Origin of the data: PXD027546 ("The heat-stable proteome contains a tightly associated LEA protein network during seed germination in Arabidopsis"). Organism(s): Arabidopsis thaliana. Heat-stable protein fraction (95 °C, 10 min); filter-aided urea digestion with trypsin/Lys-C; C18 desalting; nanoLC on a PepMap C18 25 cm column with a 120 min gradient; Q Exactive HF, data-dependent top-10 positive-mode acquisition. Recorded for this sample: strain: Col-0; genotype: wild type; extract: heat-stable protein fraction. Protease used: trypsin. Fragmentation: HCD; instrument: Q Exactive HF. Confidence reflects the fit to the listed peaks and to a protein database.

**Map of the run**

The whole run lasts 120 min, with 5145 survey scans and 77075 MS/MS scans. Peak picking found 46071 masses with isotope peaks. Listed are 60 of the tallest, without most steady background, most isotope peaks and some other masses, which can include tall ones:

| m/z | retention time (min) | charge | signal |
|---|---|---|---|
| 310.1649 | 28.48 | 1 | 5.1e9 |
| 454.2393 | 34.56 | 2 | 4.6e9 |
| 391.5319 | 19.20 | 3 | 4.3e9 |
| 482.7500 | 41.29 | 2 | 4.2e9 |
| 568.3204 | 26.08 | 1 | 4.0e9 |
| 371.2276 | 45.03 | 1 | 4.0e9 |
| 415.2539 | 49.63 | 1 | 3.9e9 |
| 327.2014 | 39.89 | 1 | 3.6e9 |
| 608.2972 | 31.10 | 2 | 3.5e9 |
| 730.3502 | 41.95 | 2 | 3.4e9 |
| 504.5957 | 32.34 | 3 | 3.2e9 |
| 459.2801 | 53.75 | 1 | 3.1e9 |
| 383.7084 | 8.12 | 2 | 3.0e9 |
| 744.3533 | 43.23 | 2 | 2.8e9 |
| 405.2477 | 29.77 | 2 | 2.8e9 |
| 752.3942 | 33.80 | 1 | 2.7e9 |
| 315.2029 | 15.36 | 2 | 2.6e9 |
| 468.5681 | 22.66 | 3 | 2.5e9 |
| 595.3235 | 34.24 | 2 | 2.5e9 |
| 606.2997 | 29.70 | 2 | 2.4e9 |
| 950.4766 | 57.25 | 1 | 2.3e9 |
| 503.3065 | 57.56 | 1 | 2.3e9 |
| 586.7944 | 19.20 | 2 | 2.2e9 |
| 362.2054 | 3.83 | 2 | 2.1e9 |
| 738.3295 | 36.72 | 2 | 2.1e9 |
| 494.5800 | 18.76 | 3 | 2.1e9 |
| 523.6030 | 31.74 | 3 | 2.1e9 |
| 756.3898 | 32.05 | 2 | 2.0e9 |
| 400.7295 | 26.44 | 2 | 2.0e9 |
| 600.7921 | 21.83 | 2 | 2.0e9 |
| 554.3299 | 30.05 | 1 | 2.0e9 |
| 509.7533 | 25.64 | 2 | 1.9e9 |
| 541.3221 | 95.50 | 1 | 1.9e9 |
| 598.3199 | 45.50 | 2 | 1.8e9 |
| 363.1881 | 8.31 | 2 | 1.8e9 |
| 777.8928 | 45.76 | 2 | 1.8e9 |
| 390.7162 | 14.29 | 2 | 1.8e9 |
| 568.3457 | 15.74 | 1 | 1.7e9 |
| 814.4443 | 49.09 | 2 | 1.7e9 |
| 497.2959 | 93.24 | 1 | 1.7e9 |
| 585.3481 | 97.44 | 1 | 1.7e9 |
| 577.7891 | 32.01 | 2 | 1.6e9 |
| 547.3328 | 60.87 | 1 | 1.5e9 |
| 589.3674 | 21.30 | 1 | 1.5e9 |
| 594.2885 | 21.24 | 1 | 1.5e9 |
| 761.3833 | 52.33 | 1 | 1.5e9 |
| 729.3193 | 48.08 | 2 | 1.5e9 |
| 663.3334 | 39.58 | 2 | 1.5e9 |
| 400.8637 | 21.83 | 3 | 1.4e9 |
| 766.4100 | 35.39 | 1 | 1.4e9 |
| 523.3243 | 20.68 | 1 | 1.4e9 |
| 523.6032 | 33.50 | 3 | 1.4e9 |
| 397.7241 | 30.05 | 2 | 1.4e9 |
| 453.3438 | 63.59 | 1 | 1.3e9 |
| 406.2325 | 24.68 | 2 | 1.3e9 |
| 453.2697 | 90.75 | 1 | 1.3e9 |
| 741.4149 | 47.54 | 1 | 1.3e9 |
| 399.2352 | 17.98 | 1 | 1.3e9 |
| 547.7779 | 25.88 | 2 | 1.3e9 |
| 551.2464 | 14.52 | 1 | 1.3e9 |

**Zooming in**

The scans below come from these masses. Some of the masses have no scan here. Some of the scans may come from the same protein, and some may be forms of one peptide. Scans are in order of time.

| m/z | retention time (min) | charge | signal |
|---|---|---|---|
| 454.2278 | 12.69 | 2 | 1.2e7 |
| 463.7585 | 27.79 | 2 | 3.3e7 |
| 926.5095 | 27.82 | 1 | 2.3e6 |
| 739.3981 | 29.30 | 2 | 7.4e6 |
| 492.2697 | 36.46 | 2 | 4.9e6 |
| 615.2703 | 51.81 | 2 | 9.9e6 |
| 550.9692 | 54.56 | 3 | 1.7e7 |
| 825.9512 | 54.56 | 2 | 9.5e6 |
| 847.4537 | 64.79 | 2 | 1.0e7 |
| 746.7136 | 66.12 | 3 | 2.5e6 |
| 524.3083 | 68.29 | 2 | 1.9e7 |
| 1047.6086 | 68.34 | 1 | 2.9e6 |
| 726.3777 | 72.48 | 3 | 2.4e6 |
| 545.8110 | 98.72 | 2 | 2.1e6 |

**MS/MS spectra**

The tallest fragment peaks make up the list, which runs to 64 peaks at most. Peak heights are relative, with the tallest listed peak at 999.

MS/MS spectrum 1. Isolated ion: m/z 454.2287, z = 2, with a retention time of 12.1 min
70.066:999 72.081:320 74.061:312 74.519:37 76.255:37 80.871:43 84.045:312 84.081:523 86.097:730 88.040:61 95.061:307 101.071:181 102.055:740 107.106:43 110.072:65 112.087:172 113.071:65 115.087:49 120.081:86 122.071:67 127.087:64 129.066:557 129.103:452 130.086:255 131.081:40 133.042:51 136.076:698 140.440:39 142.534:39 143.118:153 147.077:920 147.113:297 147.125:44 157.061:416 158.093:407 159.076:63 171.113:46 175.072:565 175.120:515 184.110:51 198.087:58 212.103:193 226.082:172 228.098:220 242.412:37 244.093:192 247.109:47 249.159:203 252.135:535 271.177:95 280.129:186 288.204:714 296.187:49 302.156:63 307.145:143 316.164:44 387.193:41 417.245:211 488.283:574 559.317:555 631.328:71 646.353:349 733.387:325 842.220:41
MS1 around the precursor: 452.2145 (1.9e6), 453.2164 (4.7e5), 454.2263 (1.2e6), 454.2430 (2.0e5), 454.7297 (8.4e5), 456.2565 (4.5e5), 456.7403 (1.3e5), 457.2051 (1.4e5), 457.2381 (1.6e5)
Peptide matches:
1. SSSSAAEIR (near certain, 99%)
Ions assigned: y1 at 175.120; y2 at 288.204; y3 at 417.245; y4 at 488.283; y5 at 559.317; y6 at 646.353; y7 at 733.387; b2 at 175.072; y1-NH3 at 158.093; y2-NH3 at 271.177; b2-H2O at 157.061; b3-H2O at 244.093; a2 at 147.077; int. SA-CO at 131.081; int. SA at 159.076; Imm-E-H2O at 84.045; Imm-L/I at 86.097; Imm-E at 102.055; Imm-R-NH3 at 112.087

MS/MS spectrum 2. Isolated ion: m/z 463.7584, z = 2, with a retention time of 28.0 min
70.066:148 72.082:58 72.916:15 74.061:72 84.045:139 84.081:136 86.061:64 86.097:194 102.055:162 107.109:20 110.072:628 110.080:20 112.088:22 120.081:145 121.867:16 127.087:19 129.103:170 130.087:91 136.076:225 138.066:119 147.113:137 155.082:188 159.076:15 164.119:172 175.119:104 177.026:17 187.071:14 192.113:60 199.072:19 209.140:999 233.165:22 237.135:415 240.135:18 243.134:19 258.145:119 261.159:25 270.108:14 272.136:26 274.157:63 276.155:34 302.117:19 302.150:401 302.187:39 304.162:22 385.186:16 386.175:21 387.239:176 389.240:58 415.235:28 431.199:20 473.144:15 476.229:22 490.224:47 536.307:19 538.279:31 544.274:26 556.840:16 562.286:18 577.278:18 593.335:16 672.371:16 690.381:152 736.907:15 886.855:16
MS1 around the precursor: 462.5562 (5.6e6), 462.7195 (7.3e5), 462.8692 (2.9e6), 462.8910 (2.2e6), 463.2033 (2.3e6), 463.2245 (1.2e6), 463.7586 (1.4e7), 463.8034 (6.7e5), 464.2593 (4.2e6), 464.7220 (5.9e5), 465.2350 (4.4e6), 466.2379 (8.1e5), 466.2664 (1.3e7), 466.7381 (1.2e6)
Peptide matches:
1. HVPGFIEK (near certain, 99%)
Ions assigned: y1 at 147.113; y2 at 276.155; y3 at 389.240; y4 at 536.307; y5 at 593.335; y6 at 690.381; b2 at 237.135; b5 at 538.279; y1-H2O at 129.103; y1-NH3 at 130.087; y2-H2O at 258.145; y6-H2O at 672.371; a2 at 209.140; int. PG-CO at 127.087; int. PG at 155.082; int. FI-CO at 233.165; int. IE at 243.134; int. FI at 261.159; int. PGF at 302.150; int. PGFI at 415.235; int. PGFIE at 544.274; Imm-P at 70.066; Imm-V at 72.082; Imm-E-H2O at 84.045; Imm-K-NH3 at 84.081; Imm-L/I at 86.097; Imm-E at 102.055; Imm-H at 110.072; Imm-F at 120.081

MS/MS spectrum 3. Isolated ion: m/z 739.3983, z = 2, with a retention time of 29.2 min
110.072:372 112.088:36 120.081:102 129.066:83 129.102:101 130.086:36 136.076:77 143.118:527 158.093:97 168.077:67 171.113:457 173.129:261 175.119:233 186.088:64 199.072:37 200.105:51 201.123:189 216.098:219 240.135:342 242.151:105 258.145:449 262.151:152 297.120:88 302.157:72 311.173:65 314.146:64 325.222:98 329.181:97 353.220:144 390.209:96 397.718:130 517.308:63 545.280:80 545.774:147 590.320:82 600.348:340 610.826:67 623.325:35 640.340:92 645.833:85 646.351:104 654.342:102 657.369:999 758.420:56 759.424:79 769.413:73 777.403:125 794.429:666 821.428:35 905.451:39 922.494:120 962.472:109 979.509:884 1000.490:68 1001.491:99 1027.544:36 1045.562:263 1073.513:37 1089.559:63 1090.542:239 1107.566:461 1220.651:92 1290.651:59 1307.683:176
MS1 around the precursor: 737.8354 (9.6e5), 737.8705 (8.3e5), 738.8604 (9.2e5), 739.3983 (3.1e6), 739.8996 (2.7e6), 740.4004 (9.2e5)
Peptide matches:
1. AVSLQGQHGPLQSR (likely, 75%)
2. something unlisted (long shot, 25%)
Ions assigned: y1 at 175.119; y2 at 262.151; y3 at 390.209; y5 at 600.348; y6 at 657.369; y7 at 794.429; y7²⁺ at 397.718; y8 at 922.494; y9 at 979.509; y10 at 1107.566; y11 at 1220.651; y11²⁺ at 610.826; y12 at 1307.683; y12²⁺ at 654.342; b2 at 171.113; b3 at 258.145; b8 at 821.428; y1-NH3 at 158.093; y6-NH3 at 640.340; y7-NH3 at 777.403; y10-H2O at 1089.559; y10-NH3 at 1090.542; y10-H2O²⁺ at 545.280; y10-NH3²⁺ at 545.774; y12-NH3 at 1290.651; y12-NH3²⁺ at 645.833; b3-H2O at 240.135; b4-H2O at 353.220; a2 at 143.118; int. SL-CO at 173.129; int. QG at 186.088; int. SL at 201.123; int. QS at 216.098; int. LQ at 242.151; int. SLQ-H2O at 311.173; int. QGQ at 314.146; int. SLQ at 329.181; Imm-H at 110.072; Imm-R-NH3 at 112.088

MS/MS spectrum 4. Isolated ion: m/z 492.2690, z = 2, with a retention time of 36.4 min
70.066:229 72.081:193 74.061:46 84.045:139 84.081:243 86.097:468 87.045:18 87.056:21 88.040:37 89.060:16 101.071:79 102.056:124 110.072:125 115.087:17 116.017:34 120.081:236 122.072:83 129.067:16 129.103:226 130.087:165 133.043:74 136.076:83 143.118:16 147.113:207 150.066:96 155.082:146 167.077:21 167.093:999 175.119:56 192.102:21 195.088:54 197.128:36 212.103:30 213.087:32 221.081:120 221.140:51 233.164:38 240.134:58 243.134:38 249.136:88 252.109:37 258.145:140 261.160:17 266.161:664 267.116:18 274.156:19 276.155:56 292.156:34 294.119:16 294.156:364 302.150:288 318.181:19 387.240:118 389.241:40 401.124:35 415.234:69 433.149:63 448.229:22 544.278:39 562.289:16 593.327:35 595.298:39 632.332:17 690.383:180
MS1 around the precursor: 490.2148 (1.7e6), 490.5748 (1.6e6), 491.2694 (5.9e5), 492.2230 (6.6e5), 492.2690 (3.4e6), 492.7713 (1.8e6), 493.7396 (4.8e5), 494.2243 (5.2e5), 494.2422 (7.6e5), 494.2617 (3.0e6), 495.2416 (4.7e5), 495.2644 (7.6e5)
Relative to scan 2, the neutral mass is about 57.02 Da heavier. The peaks in common include scan 2's y1, y2, y3, y5 and y6. Shifted by that mass: that scan's b2 to 294.156, b5 to 595.298.
Peptide matches:
1. (+57.02)-HVPGFIEK (toss-up, 55%)
2. H(+57.02)VPGFIEK (long shot, 30%)
The site of the modification is ambiguous.
Ions assigned (top candidate): y1 at 147.113; y2 at 276.155; y3 at 389.241; y5 at 593.327; y6 at 690.383; b1 at 195.088; b2 at 294.156; b4 at 448.229; b5 at 595.298; y1-H2O at 129.103; y1-NH3 at 130.087; y2-H2O at 258.145; a1 at 167.093; a2 at 266.161; int. PG at 155.082; int. VP at 197.128; int. FI-CO at 233.164; int. IE at 243.134; int. FI at 261.160; int. PGF at 302.150; int. GFI at 318.181; int. PGFI at 415.234; int. PGFIE at 544.278; Imm-P at 70.066; Imm-V at 72.081; Imm-E-H2O at 84.045; Imm-K-NH3 at 84.081; Imm-L/I at 86.097; Imm-E at 102.056; Imm-H at 110.072; Imm-F at 120.081

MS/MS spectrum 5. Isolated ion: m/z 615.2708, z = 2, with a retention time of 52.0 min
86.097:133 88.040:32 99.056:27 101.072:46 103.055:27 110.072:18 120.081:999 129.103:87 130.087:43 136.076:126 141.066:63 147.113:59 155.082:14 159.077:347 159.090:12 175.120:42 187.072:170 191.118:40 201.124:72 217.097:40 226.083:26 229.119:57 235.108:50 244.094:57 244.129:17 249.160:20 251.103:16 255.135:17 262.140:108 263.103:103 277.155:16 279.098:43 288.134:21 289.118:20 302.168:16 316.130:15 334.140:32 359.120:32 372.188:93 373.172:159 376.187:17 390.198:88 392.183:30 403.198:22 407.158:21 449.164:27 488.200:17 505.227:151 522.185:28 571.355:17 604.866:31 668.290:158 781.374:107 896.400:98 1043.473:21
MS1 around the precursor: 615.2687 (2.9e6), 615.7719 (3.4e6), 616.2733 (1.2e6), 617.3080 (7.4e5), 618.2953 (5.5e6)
Peptide matches:
1. DAFDLYDQDK (near certain, 99%)
Ions assigned: y1 at 147.113; y2 at 262.140; y3 at 390.198; y4 at 505.227; y5 at 668.290; y6 at 781.374; y7 at 896.400; y8 at 1043.473; b2 at 187.072; b3 at 334.140; b4 at 449.164; y1-H2O at 129.103; y1-NH3 at 130.087; y2-H2O at 244.129; y3-H2O at 372.188; y3-NH3 at 373.172; y4-NH3 at 488.200; b3-H2O at 316.130; a1 at 88.040; a2 at 159.077; int. DL-CO at 201.124; int. DL at 229.119; int. FD-CO at 235.108; int. DQ at 244.094; int. LY-CO at 249.160; int. YD-CO at 251.103; int. FD at 263.103; int. LY at 277.155; int. YD at 279.098; int. DQD at 359.120; int. FDL at 376.187; int. DLY at 392.183; int. YDQ at 407.158; int. YDQD at 522.185; Imm-L/I at 86.097; Imm-Q at 101.072; Imm-F at 120.081; Imm-Y at 136.076

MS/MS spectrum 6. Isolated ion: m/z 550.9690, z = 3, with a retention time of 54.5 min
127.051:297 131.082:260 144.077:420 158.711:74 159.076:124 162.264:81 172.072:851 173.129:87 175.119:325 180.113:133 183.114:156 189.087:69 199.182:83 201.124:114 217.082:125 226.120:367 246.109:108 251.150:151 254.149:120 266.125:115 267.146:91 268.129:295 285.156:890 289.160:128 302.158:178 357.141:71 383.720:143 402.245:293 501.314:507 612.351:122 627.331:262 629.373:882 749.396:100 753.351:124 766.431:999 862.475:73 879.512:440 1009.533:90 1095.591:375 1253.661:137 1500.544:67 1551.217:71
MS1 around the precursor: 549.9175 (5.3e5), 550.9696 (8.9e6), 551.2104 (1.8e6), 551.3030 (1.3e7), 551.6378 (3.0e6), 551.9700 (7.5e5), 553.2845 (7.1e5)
Peptide matches:
1. NGLISASELHQVLNR (near certain, 99%)
Ions assigned: y1 at 175.119; y2 at 289.160; y3 at 402.245; y4 at 501.314; y5 at 629.373; y6 at 766.431; y6²⁺ at 383.720; y7 at 879.512; y9 at 1095.591; y11 at 1253.661; y11²⁺ at 627.331; b2 at 172.072; b3 at 285.156; y5-NH3 at 612.351; y6-NH3 at 749.396; b3-H2O at 267.146; b3-NH3 at 268.129; a2 at 144.077; int. SA-CO at 131.082; int. SA at 159.076; int. IS-CO at 173.129; int. IS-H2O at 183.114; int. SE-CO at 189.087; int. IS at 201.124; int. SE at 217.082; int. SAS at 246.109; int. LH at 251.150; int. HQ at 266.125

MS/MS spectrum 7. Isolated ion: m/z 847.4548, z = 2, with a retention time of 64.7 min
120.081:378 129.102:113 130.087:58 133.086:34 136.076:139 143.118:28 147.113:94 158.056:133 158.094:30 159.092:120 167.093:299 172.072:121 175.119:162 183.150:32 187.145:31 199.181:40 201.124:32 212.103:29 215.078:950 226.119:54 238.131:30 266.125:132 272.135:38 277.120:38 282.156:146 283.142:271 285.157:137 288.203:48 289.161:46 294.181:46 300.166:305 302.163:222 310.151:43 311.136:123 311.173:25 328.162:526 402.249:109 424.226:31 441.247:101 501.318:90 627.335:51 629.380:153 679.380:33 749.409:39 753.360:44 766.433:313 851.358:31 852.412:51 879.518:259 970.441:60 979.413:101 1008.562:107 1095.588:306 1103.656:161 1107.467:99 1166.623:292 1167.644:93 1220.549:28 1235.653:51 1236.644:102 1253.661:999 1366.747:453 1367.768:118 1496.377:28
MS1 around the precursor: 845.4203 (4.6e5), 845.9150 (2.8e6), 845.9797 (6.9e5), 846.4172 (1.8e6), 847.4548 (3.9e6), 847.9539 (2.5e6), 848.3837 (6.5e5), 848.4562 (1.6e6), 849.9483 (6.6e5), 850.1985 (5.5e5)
Relative to scan 6, this peptide measures about 43.01 Da heavier. Recurring here: scan 6's y3, y4, y5, y6, y7, y9, y11 and y11²⁺. Shifted by that mass: that scan's b2 to 215.078, b3 to 328.162.
Peptide matches:
1. (+43.01)-NGLISASELHQVLNR (very likely, 85%)
2. something unlisted (long shot, 15%)
Ions assigned: y1 at 175.119; y2 at 289.161; y3 at 402.249; y4 at 501.318; y5 at 629.380; y6 at 766.433; y7 at 879.518; y8 at 1008.562; y9 at 1095.588; y10 at 1166.623; y11 at 1253.661; y11²⁺ at 627.335; y12 at 1366.747; b1 at 158.056; b2 at 215.078; b3 at 328.162; b4 at 441.247; y1-NH3 at 158.094; y2-NH3 at 272.135; y6-NH3 at 749.409; y11-H2O at 1235.653; y11-NH3 at 1236.644; b3-H2O at 310.151; b3-NH3 at 311.136; a3 at 300.166; int. IS at 201.124; int. HQ-CO at 238.131; int. HQ at 266.125

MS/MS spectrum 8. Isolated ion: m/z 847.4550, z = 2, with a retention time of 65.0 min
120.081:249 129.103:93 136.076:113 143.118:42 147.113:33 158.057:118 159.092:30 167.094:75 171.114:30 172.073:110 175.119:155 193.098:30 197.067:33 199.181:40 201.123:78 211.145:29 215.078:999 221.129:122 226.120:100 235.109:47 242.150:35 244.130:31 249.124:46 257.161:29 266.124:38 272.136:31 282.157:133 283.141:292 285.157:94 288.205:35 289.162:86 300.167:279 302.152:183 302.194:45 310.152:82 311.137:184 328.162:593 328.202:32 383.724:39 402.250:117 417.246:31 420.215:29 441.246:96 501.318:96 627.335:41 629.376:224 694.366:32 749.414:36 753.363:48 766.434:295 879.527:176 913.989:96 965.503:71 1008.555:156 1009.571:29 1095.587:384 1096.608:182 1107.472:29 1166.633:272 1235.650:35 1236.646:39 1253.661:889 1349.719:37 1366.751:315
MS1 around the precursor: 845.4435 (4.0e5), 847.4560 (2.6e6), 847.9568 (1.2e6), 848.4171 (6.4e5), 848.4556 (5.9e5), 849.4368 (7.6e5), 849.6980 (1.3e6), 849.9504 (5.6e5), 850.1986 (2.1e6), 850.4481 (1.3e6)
Same precursor as scan 7 and at about the same time. Shared peaks include that scan's y6, y7, y8, y9, y10, y11, y11²⁺ and y12.
Peptide matches:
1. (+43.01)-NGLISASELHQVLNR (very likely, 90%)
Ions assigned: y1 at 175.119; y2 at 289.162; y3 at 402.250; y4 at 501.318; y5 at 629.376; y6 at 766.434; y7 at 879.527; y8 at 1008.555; y9 at 1095.587; y10 at 1166.633; y11 at 1253.661; y11²⁺ at 627.335; y12 at 1366.751; b1 at 158.057; b2 at 215.078; b3 at 328.162; b4 at 441.246; y2-NH3 at 272.136; y6-NH3 at 749.414; y11-H2O at 1235.650; y11-NH3 at 1236.646; y12-NH3 at 1349.719; b2-H2O at 197.067; b3-H2O at 310.152; b3-NH3 at 311.137; b13-H2O²⁺ at 694.366; a3 at 300.167; int. GL-CO at 143.118; int. GL at 171.114; int. IS at 201.123; int. HQ at 266.124

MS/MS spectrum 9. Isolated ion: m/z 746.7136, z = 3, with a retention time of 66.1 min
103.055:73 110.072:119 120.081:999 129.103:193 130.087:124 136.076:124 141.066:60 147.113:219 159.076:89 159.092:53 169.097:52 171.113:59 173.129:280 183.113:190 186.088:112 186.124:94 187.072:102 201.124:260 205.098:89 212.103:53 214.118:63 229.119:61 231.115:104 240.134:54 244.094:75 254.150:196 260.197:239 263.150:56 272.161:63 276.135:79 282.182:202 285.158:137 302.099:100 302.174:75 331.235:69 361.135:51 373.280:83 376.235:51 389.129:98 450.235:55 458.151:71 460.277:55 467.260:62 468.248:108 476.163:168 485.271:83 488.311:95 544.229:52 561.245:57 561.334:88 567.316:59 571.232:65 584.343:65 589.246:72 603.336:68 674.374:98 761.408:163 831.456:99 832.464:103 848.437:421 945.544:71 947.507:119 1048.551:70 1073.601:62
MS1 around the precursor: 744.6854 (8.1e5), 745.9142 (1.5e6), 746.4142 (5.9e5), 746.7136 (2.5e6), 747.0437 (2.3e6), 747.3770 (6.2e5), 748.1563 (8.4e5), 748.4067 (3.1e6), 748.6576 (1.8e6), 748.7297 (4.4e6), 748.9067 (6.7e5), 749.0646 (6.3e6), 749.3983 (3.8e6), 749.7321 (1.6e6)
Peptide matches:
1. VTVANVESGGEFTVSSADDILK (near certain, 99%)
Ions assigned: y1 at 147.113; y2 at 260.197; y3 at 373.280; y4 at 488.311; y5 at 603.336; y5²⁺ at 302.174; y6 at 674.374; y7 at 761.408; y8 at 848.437; y9 at 947.507; y10 at 1048.551; b2 at 201.124; b5 at 485.271; b6 at 584.343; y1-H2O at 129.103; y1-NH3 at 130.087; b2-H2O at 183.113; b3-H2O at 282.182; b5-H2O at 467.260; b5-NH3 at 468.248; b6-NH3 at 567.316; a2 at 173.129; int. SA-H2O at 141.066; int. SA at 159.076; int. VA at 171.113; int. AN at 186.088; int. NV-CO at 186.124; int. GE at 187.072; int. NV at 214.118; int. VE at 229.119; int. GGE at 244.094; int. TVA-H2O at 254.150; int. TVA at 272.161; int. VAN at 285.158; int. ADD at 302.099; int. SSAD at 361.135; int. SADD at 389.129; Imm-F at 120.081

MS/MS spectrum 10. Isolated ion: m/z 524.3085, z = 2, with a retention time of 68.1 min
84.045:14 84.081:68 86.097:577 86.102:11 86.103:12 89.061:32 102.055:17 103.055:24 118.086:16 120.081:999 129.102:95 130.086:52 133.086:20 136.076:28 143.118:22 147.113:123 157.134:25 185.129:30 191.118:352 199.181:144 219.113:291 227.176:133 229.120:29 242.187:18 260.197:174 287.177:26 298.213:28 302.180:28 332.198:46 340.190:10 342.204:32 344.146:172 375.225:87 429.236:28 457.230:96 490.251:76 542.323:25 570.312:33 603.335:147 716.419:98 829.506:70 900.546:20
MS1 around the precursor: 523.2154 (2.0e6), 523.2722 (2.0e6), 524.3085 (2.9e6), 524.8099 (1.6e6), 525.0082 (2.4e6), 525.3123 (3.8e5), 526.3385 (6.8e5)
Peptide matches:
1. FALLLDDLK (near certain, 99%)
Ions assigned: y1 at 147.113; y2 at 260.197; y3 at 375.225; y4 at 490.251; y5 at 603.335; y6 at 716.419; y7 at 829.506; y8 at 900.546; b2 at 219.113; b3 at 332.198; y1-H2O at 129.102; y1-NH3 at 130.086; y2-H2O at 242.187; a2 at 191.118; int. AL-CO at 157.134; int. AL at 185.129; int. LL-CO at 199.181; int. LL at 227.176; int. LD at 229.120; int. ALL at 298.213; int. LLD at 342.204; int. LDD at 344.146; int. LLDD at 457.230; Imm-K-NH3 at 84.081; Imm-L/I at 86.097; Imm-F at 120.081

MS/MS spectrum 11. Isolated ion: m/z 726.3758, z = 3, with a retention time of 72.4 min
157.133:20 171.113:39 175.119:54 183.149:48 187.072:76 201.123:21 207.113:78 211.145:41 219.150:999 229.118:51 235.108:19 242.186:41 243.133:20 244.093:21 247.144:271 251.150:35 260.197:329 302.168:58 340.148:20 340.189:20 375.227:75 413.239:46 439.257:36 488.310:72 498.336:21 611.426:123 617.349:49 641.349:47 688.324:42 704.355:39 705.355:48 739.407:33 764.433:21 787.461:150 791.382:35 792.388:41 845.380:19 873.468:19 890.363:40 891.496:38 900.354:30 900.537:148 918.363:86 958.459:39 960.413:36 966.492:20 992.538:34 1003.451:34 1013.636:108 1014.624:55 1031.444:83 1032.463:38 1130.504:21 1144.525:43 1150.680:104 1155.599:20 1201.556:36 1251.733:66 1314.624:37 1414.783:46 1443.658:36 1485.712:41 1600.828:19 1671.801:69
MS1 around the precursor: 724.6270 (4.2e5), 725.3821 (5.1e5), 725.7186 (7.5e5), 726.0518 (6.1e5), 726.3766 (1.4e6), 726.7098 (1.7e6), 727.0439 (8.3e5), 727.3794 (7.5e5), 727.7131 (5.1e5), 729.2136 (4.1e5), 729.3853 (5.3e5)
Peptide matches:
1. FVADGSGEYTHLLGLELDLK (near certain, 99%)
Ions assigned: y2 at 260.197; y3 at 375.227; y4 at 488.310; y5 at 617.349; y7 at 787.461; y8 at 900.537; y9 at 1013.636; y10 at 1150.680; y11 at 1251.733; y12 at 1414.783; y14 at 1600.828; b2 at 247.144; y2-H2O at 242.186; b16-H2O at 1671.801; a2 at 219.150; int. VA at 171.113; int. AD at 187.072; int. LD-CO at 201.123; int. LD at 229.118; int. LE at 243.133; int. ADG at 244.093; int. HL at 251.150; int. LGLE at 413.239

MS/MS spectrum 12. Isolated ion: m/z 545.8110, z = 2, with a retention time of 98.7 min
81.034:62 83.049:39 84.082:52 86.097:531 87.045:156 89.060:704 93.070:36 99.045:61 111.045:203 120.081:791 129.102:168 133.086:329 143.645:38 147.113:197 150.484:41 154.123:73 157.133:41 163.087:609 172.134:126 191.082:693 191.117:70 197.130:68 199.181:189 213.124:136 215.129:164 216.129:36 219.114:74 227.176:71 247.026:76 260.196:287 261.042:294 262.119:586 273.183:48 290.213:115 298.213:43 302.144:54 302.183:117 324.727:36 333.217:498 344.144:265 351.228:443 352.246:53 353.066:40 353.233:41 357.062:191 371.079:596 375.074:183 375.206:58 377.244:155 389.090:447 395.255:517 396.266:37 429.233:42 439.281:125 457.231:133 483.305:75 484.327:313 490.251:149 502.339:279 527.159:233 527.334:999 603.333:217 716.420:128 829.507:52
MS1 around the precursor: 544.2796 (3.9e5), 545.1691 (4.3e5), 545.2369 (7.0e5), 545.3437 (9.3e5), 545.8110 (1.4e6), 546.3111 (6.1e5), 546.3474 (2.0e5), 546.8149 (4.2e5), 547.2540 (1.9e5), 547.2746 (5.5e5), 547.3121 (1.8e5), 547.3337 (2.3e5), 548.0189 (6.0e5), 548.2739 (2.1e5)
Compared with scan 10, the neutral mass is about 43.01 Da heavier. The peaks in common include scan 10's y1, y2, y4, y5, y6 and y7. Moved by the same mass: that scan's b2 to 262.119, b3 to 375.206.
Peptide matches:
1. (+43.01)-FALLLDDLK (very likely, 85%)
2. something unlisted (long shot, 15%)
Ions assigned: y1 at 147.113; y2 at 260.196; y4 at 490.251; y5 at 603.333; y6 at 716.420; y7 at 829.507; b1 at 191.082; b2 at 262.119; b3 at 375.206; y1-H2O at 129.102; a1 at 163.087; int. ALL at 298.213; int. LDD at 344.144; int. LLDD at 457.231; Imm-K-NH3 at 84.082; Imm-L/I at 86.097; Imm-F at 120.081

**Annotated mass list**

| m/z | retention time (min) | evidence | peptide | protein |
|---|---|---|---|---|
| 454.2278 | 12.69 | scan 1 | SSSSAAEIR | CML27 |
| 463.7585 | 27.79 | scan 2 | HVPGFIEK | PRXIIB |
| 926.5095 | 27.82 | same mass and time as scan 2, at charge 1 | HVPGFIEK | PRXIIB |
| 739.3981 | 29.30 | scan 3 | AVSLQGQHGPLQSR (uncertain) | - |
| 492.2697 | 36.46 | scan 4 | (+57.02)-HVPGFIEK (site uncertain) | PRXIIB |
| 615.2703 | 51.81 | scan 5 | DAFDLYDQDK | CML27 |
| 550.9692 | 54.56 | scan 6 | NGLISASELHQVLNR | CML27 |
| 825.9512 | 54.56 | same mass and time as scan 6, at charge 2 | NGLISASELHQVLNR | CML27 |
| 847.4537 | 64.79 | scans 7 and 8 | (+43.01)-NGLISASELHQVLNR | CML27 |
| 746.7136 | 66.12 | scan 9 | VTVANVESGGEFTVSSADDILK | PRXIIB |
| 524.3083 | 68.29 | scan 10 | FALLLDDLK | PRXIIB |
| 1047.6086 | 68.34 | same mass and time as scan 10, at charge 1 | FALLLDDLK | PRXIIB |
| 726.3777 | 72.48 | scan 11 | FVADGSGEYTHLLGLELDLK | PRXIIB (or a close relative) |
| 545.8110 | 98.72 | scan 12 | (+43.01)-FALLLDDLK | PRXIIB |

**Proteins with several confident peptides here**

- Scans 1, 5, 6, 7 and 8: 3 peptides of Probable calcium-binding protein CML27 (CML27, Q9LE22). These scans cover residues 86-119 of its 170 residues.
- Scans 2, 4, 9, 10, 11 and 12: 4 peptides of Peroxiredoxin-2B (PRXIIB, Q9XEX2). These scans cover residues 55-62, 100-119 and 130-160 of its 162 residues. 1 of the peptides could also come from a close relative.